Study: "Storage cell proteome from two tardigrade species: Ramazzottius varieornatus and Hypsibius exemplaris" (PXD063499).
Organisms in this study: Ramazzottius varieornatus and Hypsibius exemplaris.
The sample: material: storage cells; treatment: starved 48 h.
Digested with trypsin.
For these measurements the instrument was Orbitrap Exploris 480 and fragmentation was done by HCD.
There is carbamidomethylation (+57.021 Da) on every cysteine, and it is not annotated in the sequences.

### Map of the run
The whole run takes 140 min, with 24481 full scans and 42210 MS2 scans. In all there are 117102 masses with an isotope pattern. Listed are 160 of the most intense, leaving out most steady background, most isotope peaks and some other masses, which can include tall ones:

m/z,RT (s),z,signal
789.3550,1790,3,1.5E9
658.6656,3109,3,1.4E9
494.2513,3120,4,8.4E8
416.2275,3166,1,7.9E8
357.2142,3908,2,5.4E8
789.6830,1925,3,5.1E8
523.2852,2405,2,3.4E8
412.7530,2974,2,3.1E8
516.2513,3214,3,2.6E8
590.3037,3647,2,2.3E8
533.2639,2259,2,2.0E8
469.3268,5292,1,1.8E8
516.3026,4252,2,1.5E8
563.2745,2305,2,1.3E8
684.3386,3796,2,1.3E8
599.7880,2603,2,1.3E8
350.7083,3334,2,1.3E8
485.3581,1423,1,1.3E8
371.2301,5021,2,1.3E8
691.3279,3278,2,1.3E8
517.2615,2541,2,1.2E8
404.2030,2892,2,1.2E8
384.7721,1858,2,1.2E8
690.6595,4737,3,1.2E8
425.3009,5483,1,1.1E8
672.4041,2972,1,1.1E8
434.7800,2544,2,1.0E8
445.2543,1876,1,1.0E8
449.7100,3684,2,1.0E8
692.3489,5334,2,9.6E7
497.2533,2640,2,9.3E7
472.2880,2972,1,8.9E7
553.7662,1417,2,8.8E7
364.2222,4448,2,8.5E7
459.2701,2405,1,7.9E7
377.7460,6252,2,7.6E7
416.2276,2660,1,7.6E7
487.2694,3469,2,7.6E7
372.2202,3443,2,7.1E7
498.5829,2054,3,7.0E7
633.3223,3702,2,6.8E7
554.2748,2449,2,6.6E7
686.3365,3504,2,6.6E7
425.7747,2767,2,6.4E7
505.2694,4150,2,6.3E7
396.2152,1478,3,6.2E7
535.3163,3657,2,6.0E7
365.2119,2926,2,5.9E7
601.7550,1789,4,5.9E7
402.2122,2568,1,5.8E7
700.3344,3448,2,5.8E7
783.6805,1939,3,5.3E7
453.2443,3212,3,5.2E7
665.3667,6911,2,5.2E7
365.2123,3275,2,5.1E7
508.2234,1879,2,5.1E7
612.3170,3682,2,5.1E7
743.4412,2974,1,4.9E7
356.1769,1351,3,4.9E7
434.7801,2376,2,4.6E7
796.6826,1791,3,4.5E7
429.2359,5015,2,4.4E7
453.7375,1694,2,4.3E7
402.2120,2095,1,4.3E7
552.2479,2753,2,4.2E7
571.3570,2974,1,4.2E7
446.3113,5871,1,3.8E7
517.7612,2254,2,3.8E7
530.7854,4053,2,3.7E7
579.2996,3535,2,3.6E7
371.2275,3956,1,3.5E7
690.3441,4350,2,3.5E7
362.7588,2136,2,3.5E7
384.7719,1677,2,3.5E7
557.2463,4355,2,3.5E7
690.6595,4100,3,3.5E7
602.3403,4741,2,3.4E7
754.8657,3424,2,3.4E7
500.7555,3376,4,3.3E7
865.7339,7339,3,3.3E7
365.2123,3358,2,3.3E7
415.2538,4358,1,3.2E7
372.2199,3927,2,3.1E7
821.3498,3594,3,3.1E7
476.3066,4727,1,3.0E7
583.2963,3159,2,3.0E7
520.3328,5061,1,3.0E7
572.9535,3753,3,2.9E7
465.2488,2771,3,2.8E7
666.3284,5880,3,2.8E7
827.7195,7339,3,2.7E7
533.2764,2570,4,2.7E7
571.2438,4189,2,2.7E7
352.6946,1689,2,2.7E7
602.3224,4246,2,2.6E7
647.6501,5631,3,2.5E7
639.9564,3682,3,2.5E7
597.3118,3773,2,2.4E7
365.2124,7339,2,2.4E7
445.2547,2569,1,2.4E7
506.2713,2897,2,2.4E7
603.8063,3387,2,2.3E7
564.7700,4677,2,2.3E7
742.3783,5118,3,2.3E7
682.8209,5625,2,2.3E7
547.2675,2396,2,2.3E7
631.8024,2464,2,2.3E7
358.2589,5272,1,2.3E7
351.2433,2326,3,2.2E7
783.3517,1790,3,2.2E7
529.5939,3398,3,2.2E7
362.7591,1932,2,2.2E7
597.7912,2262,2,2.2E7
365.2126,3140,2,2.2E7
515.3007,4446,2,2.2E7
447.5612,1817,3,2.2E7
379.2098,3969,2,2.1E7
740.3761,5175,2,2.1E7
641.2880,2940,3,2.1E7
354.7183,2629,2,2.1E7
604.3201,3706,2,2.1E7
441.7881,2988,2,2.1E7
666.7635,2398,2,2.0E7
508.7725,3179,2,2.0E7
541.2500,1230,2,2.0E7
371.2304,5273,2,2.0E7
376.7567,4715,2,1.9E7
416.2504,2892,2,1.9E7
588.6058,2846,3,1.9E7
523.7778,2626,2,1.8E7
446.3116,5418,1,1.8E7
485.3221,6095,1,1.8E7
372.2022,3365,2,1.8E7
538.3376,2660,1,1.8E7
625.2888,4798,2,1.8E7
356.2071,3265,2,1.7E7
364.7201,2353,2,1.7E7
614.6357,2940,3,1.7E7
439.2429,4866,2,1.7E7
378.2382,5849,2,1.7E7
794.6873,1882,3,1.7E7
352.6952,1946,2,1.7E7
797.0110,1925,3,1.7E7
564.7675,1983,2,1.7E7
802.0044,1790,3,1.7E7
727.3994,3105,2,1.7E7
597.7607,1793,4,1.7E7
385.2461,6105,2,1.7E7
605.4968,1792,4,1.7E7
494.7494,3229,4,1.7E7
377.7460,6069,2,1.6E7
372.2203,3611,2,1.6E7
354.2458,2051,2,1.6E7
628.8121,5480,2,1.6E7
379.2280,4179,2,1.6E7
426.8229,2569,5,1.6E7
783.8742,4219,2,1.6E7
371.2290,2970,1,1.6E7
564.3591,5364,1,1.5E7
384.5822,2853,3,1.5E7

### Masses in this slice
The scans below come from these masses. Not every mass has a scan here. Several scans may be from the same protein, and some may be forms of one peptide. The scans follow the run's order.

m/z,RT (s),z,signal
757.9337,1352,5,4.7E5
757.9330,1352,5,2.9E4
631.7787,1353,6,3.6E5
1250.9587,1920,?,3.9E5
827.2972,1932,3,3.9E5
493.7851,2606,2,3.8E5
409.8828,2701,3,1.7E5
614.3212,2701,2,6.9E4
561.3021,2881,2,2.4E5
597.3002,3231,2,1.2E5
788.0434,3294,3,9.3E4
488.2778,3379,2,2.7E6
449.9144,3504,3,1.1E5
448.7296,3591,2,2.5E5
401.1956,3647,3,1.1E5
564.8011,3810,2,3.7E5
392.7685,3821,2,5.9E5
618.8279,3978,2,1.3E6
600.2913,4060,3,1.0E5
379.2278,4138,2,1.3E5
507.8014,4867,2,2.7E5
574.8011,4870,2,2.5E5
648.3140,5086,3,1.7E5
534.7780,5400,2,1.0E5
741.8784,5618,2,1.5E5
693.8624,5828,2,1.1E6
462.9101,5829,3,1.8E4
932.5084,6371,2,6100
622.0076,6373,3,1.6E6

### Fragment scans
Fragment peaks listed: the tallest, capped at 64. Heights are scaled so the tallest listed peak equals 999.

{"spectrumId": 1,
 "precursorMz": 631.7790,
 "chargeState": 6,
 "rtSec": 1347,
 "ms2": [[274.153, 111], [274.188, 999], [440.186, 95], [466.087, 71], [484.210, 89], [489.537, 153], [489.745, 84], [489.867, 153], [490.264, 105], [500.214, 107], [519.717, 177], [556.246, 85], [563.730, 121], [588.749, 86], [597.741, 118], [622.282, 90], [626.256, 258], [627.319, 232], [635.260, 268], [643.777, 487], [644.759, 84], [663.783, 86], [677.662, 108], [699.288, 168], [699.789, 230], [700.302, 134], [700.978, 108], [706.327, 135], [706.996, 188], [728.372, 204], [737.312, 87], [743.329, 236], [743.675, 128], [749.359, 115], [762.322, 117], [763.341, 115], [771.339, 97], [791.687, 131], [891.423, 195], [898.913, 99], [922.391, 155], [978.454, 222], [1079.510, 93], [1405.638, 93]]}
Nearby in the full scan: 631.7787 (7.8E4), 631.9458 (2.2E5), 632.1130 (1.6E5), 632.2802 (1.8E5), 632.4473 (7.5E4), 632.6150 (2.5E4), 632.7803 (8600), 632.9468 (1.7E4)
Leading candidate: ASEHSSSSHQSSGQSGQSSQHVQEQNTSYTHTDVR (fairly high)
From: CAHS8 (RvY_03957-1, A0A1D1UQN2, Ramazzottius varieornatus)
Annotation: 274.19 [y2] | 440.19 [internal SSHQ] | 489.75 [y8++] | 490.26 [y4] | 500.21 [internal QEQN] | 519.72 [b10++] | 597.74 [b12-H2O++] | 626.26 [b13-H2O++] | 627.32 [y5] | 635.26 [b13++] | 699.29 [b14++] | 699.79 [b14++ M+1] | 706.33 [y18+++] | 728.37 [y6] | 762.32 [b16-H2O++] | 891.42 [y7] | 898.91 [y15-H2O++] | 922.39 [b19++] | 978.45 [y8] | 1079.51 [y9]

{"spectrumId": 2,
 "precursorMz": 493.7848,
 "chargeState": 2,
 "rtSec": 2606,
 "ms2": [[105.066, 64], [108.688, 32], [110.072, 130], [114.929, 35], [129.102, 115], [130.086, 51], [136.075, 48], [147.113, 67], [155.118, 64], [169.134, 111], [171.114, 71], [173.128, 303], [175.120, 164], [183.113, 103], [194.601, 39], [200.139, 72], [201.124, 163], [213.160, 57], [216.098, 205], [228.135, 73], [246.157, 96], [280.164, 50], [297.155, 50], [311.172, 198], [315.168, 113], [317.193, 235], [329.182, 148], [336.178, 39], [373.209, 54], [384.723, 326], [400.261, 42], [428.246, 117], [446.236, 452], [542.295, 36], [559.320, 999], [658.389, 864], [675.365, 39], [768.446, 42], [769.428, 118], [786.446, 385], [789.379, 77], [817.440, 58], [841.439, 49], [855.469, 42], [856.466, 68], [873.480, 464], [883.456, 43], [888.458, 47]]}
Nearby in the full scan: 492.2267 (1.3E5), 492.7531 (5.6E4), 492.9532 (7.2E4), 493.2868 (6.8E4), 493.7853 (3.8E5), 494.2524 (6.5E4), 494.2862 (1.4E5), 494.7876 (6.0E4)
Leading candidate: LSQVIEAAR (high)
From: FAS1 domain-containing protein (BV898_14942, A0A9X6NAG9)
Annotation: 173.13 [a2] | 175.12 [y1] | 183.11 [b2-H2O] | 200.14 [internal QV-CO] | 201.12 [b2] | 213.16 [internal VI] | 216.10 [internal SQ] | 228.14 [internal QV] | 246.16 [y2] | 280.16 [y5++] | 297.16 [internal SQV-H2O] | 311.17 [b3-H2O] | 315.17 [internal SQV] | 317.19 [y3] | 329.18 [b3] | 384.72 [y7-H2O++] | 428.25 [b4] | 446.24 [y4] | 542.30 [y5-NH3] | 559.32 [y5] | 658.39 [y6] | 769.43 [y7-NH3] | 786.45 [y7] | 855.47 [y8-H2O] | 873.48 [y8]

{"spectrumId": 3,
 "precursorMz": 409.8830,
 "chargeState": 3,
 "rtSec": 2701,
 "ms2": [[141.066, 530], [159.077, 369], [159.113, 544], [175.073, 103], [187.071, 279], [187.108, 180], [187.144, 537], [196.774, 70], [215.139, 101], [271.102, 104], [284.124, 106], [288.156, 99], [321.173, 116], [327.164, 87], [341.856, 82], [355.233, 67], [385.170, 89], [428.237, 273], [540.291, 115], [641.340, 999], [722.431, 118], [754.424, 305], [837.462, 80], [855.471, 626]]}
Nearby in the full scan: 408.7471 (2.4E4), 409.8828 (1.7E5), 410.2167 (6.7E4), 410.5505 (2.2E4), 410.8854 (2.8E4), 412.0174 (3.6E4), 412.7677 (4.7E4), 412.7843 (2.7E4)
Leading candidate: ADSVTITIRHD (high)
From: FAS1 domain-containing protein (BV898_11321, A0A1W0WH06)
Annotation: 159.08 [a2] | 159.11 [internal SV-CO] | 187.07 [b2] | 187.11 [internal SV] | 187.14 [internal TI-CO] | 215.14 [internal TI] | 271.10 [y2] | 288.16 [internal SVT] | 321.17 [y5++] | 428.24 [y7++] | 540.29 [y4] | 641.34 [y5] | 754.42 [y6] | 837.46 [y7-H2O] | 855.47 [y7]

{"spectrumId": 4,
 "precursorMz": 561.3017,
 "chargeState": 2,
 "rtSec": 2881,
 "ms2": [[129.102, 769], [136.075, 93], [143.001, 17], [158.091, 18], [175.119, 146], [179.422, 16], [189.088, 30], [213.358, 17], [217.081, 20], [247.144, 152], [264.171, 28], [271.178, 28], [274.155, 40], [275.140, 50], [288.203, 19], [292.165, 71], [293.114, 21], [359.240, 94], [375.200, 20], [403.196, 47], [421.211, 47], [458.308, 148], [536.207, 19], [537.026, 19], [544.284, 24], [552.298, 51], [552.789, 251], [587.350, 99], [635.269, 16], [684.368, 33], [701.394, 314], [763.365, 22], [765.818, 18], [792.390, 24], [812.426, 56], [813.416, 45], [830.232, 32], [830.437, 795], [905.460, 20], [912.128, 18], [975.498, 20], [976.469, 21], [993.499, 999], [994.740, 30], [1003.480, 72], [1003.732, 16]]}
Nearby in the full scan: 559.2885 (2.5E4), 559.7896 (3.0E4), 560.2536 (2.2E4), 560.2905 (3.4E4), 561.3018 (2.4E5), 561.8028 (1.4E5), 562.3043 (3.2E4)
Leading candidate: KYELDNLAR (medium)
Annotation: 136.08 [Imm-Y] | 158.09 [y1-NH3] | 175.12 [y1] | 264.17 [a2] | 274.16 [b2-H2O] | 275.14 [b2-NH3] | 292.17 [b2] | 293.11 [internal YE] | 359.24 [y3] | 403.20 [b3-H2O] | 421.21 [b3] | 552.30 [precursor-H2O++] | 552.79 [precursor-NH3++] | 684.37 [y6-NH3] | 701.39 [y6] | 763.37 [b6] | 812.43 [y7-H2O] | 813.42 [y7-NH3] | 830.44 [y7] | 975.50 [y8-H2O] | 976.47 [y8-NH3] | 993.50 [y8]

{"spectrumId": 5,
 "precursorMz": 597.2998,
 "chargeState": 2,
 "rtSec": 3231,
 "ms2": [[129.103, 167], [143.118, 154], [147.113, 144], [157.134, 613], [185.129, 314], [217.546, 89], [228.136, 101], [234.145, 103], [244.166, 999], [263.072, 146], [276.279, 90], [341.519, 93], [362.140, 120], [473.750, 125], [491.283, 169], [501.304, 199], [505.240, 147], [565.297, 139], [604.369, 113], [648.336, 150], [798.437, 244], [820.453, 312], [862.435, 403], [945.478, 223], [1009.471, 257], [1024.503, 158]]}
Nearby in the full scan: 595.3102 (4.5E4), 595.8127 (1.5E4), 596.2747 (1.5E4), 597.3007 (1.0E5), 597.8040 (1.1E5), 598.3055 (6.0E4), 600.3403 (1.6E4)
Leading candidate: ALM[+15.9949]DVM[+15.9949]GSIPK (fairly high)
From: Eukaryotic translation initiation factor 3 subunit F (BV898_17933, A0A9X6NIV9)
Annotation: 129.10 [y1-H2O] | 147.11 [y1] | 157.13 [a2] | 185.13 [b2] | 244.17 [y2] | 263.07 [internal M[+15.9949]D] | 362.14 [internal M[+15.9949]DV] | 501.30 [y5] | 505.24 [y9++] | 565.30 [precursor-CH4SO++] | 648.34 [y6] | 798.44 [y8-CH4SO] | 862.44 [y8] | 945.48 [y9-CH4SO] | 1009.47 [y9]

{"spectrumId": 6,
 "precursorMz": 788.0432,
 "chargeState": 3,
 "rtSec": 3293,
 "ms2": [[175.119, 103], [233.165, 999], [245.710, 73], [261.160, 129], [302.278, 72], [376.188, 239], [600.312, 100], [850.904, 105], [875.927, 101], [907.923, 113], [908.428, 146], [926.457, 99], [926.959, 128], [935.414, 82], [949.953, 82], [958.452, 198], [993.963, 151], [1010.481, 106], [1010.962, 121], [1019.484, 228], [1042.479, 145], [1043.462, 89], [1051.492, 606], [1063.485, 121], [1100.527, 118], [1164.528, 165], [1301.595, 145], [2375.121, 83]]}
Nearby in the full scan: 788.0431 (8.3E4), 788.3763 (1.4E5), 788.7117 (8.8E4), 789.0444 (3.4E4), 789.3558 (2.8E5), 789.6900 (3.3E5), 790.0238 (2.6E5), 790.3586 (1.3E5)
Leading candidate: FIDATNGQTLHTQTM[+15.9949]SPVNDR (high)
From: Tartrate-resistant acid phosphatase type 5 (BV898_03728, A0A1W0X416)
Annotation: 175.12 [y1] | 233.17 [a2] | 261.16 [b2] | 376.19 [b3] | 600.31 [y5] | 850.90 [y15++] | 875.93 [y16-CH4SO++] | 907.92 [y16++] | 908.43 [y16++ M+1] | 926.46 [y17-CH4SO++] | 926.96 [y17-CH4SO++ M+1] | 935.41 [y8] | 949.95 [y17-NH3++] | 958.45 [y17++] | 993.96 [y18++] | 1019.48 [y19-CH4SO++] | 1042.48 [y19-H2O++] | 1051.49 [y19++] | 1063.49 [y9] | 1164.53 [y10] | 1301.60 [y11]

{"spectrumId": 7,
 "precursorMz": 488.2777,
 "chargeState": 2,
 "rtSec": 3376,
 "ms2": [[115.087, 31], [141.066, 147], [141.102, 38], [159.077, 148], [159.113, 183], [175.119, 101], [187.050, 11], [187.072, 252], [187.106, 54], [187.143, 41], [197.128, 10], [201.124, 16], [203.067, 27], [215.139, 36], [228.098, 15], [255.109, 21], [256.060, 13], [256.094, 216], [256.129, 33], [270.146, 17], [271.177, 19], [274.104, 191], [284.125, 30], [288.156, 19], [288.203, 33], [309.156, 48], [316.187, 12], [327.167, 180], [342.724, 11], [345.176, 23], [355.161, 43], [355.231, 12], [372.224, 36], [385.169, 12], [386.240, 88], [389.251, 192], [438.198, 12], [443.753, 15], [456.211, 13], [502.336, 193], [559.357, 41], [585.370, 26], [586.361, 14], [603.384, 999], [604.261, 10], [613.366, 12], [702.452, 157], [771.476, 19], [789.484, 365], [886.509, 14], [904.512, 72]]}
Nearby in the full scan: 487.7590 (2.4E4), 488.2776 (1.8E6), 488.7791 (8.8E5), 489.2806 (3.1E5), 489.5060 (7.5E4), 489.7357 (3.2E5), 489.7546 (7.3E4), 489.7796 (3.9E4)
Relative to scan 3, this peptide measures about 252.09 Da lighter. Shared peaks include scan 3's b2. Moved by the same mass: that scan's y4 to 288.20 (y2 here), y5 to 389.25 (y3 here), y6 to 502.34 (y4 here), y7 to 603.38 (y5 here).
Leading candidate: ADSVTITIR (high)
From: FAS1 domain-containing protein (BV898_11321, A0A1W0WH06)
Annotation: 159.08 [a2] | 159.11 [internal SV-CO] | 175.12 [y1] | 187.07 [b2] | 187.11 [internal SV] | 187.14 [internal TI-CO] | 197.13 [internal TI-H2O] | 201.12 [internal VT] | 203.07 [internal DS] | 215.14 [internal TI] | 256.09 [b3-H2O] | 270.15 [internal SVT-H2O] | 271.18 [y2-NH3] | 274.10 [b3] | 288.16 [internal SVT] | 288.20 [y2] | 316.19 [internal TIT] | 342.72 [y6-H2O++] | 355.16 [b4-H2O] | 372.22 [y3-NH3] | 386.24 [y7-H2O++] | 389.25 [y3] | 443.75 [y8-H2O++] | 456.21 [b5-H2O] | 502.34 [y4] | 585.37 [y5-H2O] | 586.36 [y5-NH3] | 603.38 [y5] | 702.45 [y6] | 771.48 [y7-H2O] | 789.48 [y7] | 886.51 [y8-H2O] | 904.51 [y8]

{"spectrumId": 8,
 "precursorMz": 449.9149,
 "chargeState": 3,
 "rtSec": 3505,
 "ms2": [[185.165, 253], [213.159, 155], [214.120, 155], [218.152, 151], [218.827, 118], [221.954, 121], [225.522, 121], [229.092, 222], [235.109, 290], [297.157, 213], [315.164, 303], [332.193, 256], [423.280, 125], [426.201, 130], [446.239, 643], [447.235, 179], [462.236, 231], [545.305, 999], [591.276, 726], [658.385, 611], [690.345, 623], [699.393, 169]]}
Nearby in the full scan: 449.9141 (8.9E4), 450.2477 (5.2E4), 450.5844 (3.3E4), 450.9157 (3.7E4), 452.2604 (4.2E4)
Leading candidate: KGEFEVLVNNAK (high)
From: FAS1 domain-containing protein (BV898_11321, A0A1W0WH06)
Annotation: 185.17 [internal VL-CO] | 213.16 [internal VL] | 214.12 [internal VN] | 218.15 [y2] | 229.09 [internal NN] | 297.16 [b3-H2O] | 315.16 [b3] | 332.19 [y3] | 446.24 [y4] | 462.24 [b4] | 545.31 [y5] | 591.28 [b5] | 658.39 [y6] | 690.35 [b6]

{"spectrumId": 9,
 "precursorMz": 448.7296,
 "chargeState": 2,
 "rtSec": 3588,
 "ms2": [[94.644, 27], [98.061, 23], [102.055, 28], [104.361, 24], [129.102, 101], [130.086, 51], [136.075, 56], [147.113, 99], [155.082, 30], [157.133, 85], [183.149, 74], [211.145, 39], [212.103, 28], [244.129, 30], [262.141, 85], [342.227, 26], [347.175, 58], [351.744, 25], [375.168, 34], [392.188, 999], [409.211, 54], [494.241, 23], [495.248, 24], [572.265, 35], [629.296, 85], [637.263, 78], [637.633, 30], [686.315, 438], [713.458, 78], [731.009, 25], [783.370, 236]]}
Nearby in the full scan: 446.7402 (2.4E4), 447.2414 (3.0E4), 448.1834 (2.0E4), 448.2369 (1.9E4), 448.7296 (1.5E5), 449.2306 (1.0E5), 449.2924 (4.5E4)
Leading candidate: LPGGYFDK (high)
From: FAS1 domain-containing protein (BV898_14942, A0A9X6NAG9)
Annotation: 129.10 [y1-H2O] | 130.09 [y1-NH3] | 136.08 [Imm-Y] | 147.11 [y1] | 155.08 [internal PG] | 183.15 [a2] | 211.15 [b2] | 212.10 [internal PGG] | 244.13 [y2-H2O] | 262.14 [y2] | 375.17 [internal PGGY] | 392.19 [y7++] | 409.21 [y3] | 629.30 [y5] | 637.26 [internal PGGYFD] | 686.32 [y6] | 783.37 [y7]

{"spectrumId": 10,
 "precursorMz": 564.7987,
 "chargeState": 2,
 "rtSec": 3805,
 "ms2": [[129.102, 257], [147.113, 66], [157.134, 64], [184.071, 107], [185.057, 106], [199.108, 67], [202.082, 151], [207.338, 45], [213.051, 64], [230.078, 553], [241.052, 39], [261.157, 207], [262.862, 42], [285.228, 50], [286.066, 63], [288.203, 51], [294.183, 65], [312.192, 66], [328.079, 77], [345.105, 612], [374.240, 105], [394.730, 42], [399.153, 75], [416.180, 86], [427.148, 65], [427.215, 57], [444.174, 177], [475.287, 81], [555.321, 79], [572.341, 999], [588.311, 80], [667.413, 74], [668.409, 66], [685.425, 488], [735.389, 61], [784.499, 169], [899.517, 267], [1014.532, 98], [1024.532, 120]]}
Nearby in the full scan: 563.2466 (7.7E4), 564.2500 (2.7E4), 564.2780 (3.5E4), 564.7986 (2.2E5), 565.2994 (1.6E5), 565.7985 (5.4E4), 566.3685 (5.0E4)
Leading candidate: NDDVLPTLNK (high)
From: FAS1 domain-containing protein (BV898_11321, A0A1W0WH06)
Annotation: 129.10 [y1-H2O] | 147.11 [y1] | 199.11 [internal PT] | 202.08 [a2] | 213.05 [b2-NH3] | 230.08 [b2] | 261.16 [y2] | 294.18 [internal LPT-H2O] | 312.19 [internal LPT] | 328.08 [b3-NH3] | 345.11 [b3] | 374.24 [y3] | 416.18 [a4] | 427.15 [b4-NH3] | 444.17 [b4] | 475.29 [y4] | 555.32 [y5-NH3] | 572.34 [y5] | 667.41 [y6-H2O] | 685.43 [y6] | 784.50 [y7] | 899.52 [y8]

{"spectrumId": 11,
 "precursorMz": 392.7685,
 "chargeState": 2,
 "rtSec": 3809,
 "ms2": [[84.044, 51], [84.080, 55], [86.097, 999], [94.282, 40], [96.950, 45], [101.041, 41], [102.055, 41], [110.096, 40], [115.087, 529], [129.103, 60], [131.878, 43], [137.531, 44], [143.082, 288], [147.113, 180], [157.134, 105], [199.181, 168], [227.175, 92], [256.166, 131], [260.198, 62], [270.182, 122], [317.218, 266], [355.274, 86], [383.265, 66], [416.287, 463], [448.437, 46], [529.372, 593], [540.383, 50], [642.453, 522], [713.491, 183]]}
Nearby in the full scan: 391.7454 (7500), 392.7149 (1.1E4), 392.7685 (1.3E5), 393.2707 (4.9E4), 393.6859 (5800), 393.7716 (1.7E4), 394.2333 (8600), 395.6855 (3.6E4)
Leading candidate: AAILVGLK (high)
From: FAS1 domain-containing protein (BV898_11321, A0A1W0WH06)
Annotation: 84.08 [Imm-K-NH3] | 86.10 [Imm-L/I] | 115.09 [a2] | 129.10 [y1-H2O] | 143.08 [b2] | 147.11 [y1] | 199.18 [internal IL-CO] | 227.18 [internal IL] | 256.17 [b3] | 260.20 [y2] | 270.18 [internal LVG] | 317.22 [y3] | 383.27 [internal ILVG] | 416.29 [y4] | 529.37 [y5] | 642.45 [y6] | 713.49 [y7]

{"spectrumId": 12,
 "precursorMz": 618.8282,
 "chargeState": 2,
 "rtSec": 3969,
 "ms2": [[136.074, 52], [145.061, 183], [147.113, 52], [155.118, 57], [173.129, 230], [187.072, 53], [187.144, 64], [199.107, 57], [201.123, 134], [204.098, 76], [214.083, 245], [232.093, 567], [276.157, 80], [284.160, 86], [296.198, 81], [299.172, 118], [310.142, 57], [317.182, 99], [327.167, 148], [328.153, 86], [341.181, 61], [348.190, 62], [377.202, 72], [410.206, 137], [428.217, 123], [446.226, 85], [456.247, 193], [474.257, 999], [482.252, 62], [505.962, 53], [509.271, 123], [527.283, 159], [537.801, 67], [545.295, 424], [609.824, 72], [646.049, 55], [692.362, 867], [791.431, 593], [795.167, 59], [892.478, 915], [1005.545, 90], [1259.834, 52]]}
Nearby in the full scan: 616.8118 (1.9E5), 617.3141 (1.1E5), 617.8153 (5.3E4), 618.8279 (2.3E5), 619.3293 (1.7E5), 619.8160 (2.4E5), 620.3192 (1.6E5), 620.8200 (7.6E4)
Leading candidate: SGSLTVFAPTEK (high)
From: FAS1 domain-containing protein (BV898_11321, A0A1W0WH06)
Annotation: 145.06 [b2] | 147.11 [y1] | 173.13 [internal SL-CO] | 199.11 [internal PT] | 201.12 [internal SL] | 204.10 [a3] | 214.08 [b3-H2O] | 232.09 [b3] | 276.16 [y2] | 310.14 [internal PTE-H2O] | 327.17 [b4-H2O] | 328.15 [internal PTE] | 348.19 [internal TVF] | 377.20 [y3] | 428.22 [b5-H2O] | 446.23 [b5] | 456.25 [y4-H2O] | 474.26 [y4] | 527.28 [b6-H2O] | 537.80 [y10-H2O++] | 545.30 [b6] | 609.82 [precursor-H2O++] | 692.36 [b7] | 791.43 [y7] | 892.48 [y8]

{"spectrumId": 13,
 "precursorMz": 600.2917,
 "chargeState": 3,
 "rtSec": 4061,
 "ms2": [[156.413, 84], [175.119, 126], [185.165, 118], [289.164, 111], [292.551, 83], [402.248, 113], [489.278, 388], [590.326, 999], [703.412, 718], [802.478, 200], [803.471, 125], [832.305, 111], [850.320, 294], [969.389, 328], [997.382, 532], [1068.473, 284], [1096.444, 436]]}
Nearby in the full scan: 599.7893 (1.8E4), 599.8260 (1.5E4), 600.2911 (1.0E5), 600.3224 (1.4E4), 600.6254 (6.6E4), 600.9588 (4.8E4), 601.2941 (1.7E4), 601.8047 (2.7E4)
Leading candidate: SSDRDDSSFVITSINR (high)
From: Secreted protein (BV898_01092, A0A1W0XD54)
Annotation: 175.12 [y1] | 289.16 [y2] | 402.25 [y3] | 489.28 [y4] | 590.33 [y5] | 703.41 [y6] | 802.48 [y7] | 832.31 [b8-H2O] | 850.32 [b8] | 969.39 [a9] | 997.38 [b9] | 1096.44 [b10]

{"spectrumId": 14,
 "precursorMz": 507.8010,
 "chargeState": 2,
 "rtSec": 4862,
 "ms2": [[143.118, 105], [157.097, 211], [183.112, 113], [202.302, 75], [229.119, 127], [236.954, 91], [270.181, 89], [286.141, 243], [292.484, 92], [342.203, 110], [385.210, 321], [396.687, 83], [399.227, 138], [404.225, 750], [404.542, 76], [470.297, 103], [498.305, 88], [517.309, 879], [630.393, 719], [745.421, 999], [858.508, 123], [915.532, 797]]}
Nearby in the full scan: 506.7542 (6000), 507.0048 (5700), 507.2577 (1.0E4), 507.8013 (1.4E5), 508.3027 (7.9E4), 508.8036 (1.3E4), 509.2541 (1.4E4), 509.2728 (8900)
Leading candidate: VGLDLITAGR (high)
From: Eukaryotic translation initiation factor 3 subunit F (BV898_17933, A0A9X6NIV9)
Annotation: 157.10 [b2] | 229.12 [internal LD] | 270.18 [b3] | 286.14 [internal GLD] | 342.20 [internal LDL] | 385.21 [b4] | 399.23 [internal GLDL] | 404.23 [y4] | 517.31 [y5] | 630.39 [y6] | 745.42 [y7] | 858.51 [y8] | 915.53 [y9]

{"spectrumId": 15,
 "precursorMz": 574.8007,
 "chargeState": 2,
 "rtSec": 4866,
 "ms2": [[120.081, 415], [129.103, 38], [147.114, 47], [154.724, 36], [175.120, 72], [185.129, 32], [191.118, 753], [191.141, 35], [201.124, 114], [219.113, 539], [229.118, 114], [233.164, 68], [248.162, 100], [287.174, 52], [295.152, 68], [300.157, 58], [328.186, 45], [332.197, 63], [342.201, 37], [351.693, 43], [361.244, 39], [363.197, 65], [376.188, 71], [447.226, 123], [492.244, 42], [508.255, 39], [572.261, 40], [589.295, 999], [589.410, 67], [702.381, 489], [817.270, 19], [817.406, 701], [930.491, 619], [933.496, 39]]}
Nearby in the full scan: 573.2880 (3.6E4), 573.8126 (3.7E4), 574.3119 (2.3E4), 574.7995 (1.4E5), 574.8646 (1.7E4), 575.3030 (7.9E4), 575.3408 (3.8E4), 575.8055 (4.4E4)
Leading candidate: AFLDLPESTR (high)
From: FAS1 domain-containing protein (BV898_14942, A0A9X6NAG9)
Annotation: 120.08 [Imm-F] | 175.12 [y1] | 191.12 [a2] | 201.12 [internal LD-CO] | 219.11 [b2] | 229.12 [internal LD] | 295.15 [y5++] | 332.20 [b3] | 342.20 [internal LDL] | 351.69 [y6++] | 363.20 [y3] | 376.19 [internal FLD] | 447.23 [b4] | 492.24 [y4] | 589.30 [y5] | 702.38 [y6] | 817.41 [y7] | 930.49 [y8]

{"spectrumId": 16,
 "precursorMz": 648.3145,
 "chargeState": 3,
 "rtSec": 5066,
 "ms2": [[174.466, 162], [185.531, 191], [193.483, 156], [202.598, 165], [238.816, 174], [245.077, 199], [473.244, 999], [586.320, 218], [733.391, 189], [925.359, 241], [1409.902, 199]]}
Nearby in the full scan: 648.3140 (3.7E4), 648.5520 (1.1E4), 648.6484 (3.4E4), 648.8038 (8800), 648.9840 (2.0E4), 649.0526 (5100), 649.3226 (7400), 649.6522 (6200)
Leading candidate: DELSNHNDITAFIPSNR (fairly high)
From: FAS1 domain-containing protein (BV898_11321, A0A1W0WH06)
Annotation: 245.08 [b2] | 473.24 [y4] | 586.32 [y5] | 733.39 [y6] | 925.36 [b8]

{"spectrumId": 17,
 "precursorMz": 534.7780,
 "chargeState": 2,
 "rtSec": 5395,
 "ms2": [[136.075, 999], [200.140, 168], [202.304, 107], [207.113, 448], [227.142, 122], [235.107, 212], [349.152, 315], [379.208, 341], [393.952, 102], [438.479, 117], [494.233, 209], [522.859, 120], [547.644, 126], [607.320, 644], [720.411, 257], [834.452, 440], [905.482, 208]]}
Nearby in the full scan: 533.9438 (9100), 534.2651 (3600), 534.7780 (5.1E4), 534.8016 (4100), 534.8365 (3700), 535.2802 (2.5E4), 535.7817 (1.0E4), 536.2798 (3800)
Leading candidate: YANILDGFR (high)
From: Uncharacterized protein (BV898_04802, A0A1W0X1J6)
Annotation: 136.08 [Imm-Y] | 207.11 [a2] | 235.11 [b2] | 349.15 [b3] | 379.21 [y3] | 494.23 [y4] | 607.32 [y5] | 720.41 [y6] | 834.45 [y7] | 905.48 [y8]

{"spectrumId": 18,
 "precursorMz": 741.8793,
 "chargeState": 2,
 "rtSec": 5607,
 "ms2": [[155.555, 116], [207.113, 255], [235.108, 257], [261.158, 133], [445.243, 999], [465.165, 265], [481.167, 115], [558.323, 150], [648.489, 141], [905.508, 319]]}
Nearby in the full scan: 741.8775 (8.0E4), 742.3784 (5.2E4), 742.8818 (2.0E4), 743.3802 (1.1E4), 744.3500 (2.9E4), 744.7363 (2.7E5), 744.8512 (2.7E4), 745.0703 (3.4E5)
Leading candidate: YADDITVFIPSNK (high)
From: FAS1 domain-containing protein (BV898_14942, A0A9X6NAG9)
Annotation: 207.11 [a2] | 235.11 [b2] | 261.16 [y2] | 445.24 [y4] | 465.17 [b4] | 558.32 [y5] | 905.51 [y8]

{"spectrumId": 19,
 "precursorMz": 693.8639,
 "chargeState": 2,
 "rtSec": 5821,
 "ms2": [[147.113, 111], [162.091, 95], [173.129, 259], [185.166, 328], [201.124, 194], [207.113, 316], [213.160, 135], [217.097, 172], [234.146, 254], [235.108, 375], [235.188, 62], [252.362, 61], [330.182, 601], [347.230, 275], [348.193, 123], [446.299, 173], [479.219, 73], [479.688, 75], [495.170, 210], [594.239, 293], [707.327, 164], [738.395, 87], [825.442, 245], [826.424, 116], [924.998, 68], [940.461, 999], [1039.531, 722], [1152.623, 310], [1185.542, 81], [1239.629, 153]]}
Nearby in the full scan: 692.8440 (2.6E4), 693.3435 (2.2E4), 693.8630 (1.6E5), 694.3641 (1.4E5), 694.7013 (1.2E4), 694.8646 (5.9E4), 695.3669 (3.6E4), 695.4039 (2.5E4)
Leading candidate: FSLVDSYEVISK (high)
From: FAS1 domain-containing protein (BV898_11321, A0A1W0WH06)
Annotation: 147.11 [y1] | 173.13 [internal SL-CO] | 185.17 [internal LV-CO] | 201.12 [internal SL] | 207.11 [a2] | 213.16 [internal LV] | 217.10 [b2-H2O] | 234.15 [y2] | 235.11 [b2] | 330.18 [b3-H2O] | 347.23 [y3] | 348.19 [b3] | 446.30 [y4] | 495.17 [internal DSYE] | 738.40 [y6] | 825.44 [y7] | 940.46 [y8] | 1039.53 [y9] | 1152.62 [y10]

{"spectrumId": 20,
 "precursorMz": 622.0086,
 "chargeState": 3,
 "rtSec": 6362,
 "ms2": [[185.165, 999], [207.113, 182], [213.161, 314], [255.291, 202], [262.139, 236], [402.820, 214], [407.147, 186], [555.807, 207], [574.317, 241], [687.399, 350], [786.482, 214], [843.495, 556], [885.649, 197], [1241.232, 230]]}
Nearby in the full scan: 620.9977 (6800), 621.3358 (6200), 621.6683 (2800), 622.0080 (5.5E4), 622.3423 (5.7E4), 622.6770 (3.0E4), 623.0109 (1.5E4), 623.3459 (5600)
Leading candidate: IVSFDGVTTTGVIQAIDK (fairly high)
From: FAS1 domain-containing protein (BV898_11321, A0A1W0WH06)
Annotation: 185.17 [a2] | 213.16 [b2] | 262.14 [y2] | 574.32 [y5] | 687.40 [y6] | 786.48 [y7] | 843.50 [y8]

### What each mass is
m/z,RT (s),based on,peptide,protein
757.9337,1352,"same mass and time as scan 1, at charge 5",ASEHSSSSHQSSGQSGQSSQHVQEQNTSYTHTDVR,CAHS8 (A0A1D1UQN2)
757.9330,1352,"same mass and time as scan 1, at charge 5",ASEHSSSSHQSSGQSGQSSQHVQEQNTSYTHTDVR,CAHS8 (A0A1D1UQN2)
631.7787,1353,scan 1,ASEHSSSSHQSSGQSGQSSQHVQEQNTSYTHTDVR,CAHS8 (A0A1D1UQN2)
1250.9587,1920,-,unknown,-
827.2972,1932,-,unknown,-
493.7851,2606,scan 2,LSQVIEAAR,FAS1 domain-containing protein (A0A9X6NAG9)
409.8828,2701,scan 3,ADSVTITIRHD,FAS1 domain-containing protein (A0A1W0WH06)
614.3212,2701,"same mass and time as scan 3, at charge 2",ADSVTITIRHD,FAS1 domain-containing protein (A0A1W0WH06)
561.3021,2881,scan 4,KYELDNLAR (uncertain),-
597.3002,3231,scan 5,ALM[+15.9949]DVM[+15.9949]GSIPK,Eukaryotic translation initiation factor 3 subunit F (A0A9X6NIV9)
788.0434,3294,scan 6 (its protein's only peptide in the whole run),FIDATNGQTLHTQTM[+15.9949]SPVNDR,Tartrate-resistant acid phosphatase type 5 (A0A1W0X416) (rests on one peptide)
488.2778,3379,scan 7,ADSVTITIR,FAS1 domain-containing protein (A0A1W0WH06)
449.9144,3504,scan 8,KGEFEVLVNNAK,FAS1 domain-containing protein (A0A1W0WH06)
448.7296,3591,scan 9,LPGGYFDK,FAS1 domain-containing protein (A0A9X6NAG9)
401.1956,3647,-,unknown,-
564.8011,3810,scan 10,NDDVLPTLNK,FAS1 domain-containing protein (A0A1W0WH06)
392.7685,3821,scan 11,AAILVGLK,FAS1 domain-containing protein (A0A1W0WH06)
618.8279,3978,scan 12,SGSLTVFAPTEK,FAS1 domain-containing protein (A0A1W0WH06)
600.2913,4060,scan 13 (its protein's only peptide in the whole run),SSDRDDSSFVITSINR,Secreted protein (A0A1W0XD54) (rests on one peptide)
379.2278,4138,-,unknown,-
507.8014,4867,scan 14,VGLDLITAGR,Eukaryotic translation initiation factor 3 subunit F (A0A9X6NIV9)
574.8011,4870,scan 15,AFLDLPESTR,FAS1 domain-containing protein (A0A9X6NAG9)
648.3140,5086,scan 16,DELSNHNDITAFIPSNR,FAS1 domain-containing protein (A0A1W0WH06)
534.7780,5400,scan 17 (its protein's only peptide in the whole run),YANILDGFR,Uncharacterized protein (A0A1W0X1J6) (rests on one peptide)
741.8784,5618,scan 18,YADDITVFIPSNK,FAS1 domain-containing protein (A0A9X6NAG9)
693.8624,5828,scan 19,FSLVDSYEVISK,FAS1 domain-containing protein (A0A1W0WH06)
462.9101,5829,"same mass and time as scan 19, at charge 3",FSLVDSYEVISK,FAS1 domain-containing protein (A0A1W0WH06)
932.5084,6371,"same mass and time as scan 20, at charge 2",IVSFDGVTTTGVIQAIDK,FAS1 domain-containing protein (A0A1W0WH06)
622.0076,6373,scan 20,IVSFDGVTTTGVIQAIDK,FAS1 domain-containing protein (A0A1W0WH06)

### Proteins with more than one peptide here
- Scans 2, 9, 15 and 18: 4 peptides of FAS1 domain-containing protein (BV898_14942, A0A9X6NAG9). These scans cover residues 66-88, 195-203 and 229-236 of its 326 residues.
- Scans 3, 7, 8, 10, 11, 12, 16, 19 and 20: 9 peptides of FAS1 domain-containing protein (BV898_11321, A0A1W0WH06). These scans cover residues 88-112, 211-222, 244-255, 295-315 and 328-357 of its 374 residues.
- Scans 5 and 14: 2 peptides of Eukaryotic translation initiation factor 3 subunit F (BV898_17933, A0A9X6NIV9). These scans cover residues 202-211 and 262-272 of its 314 residues.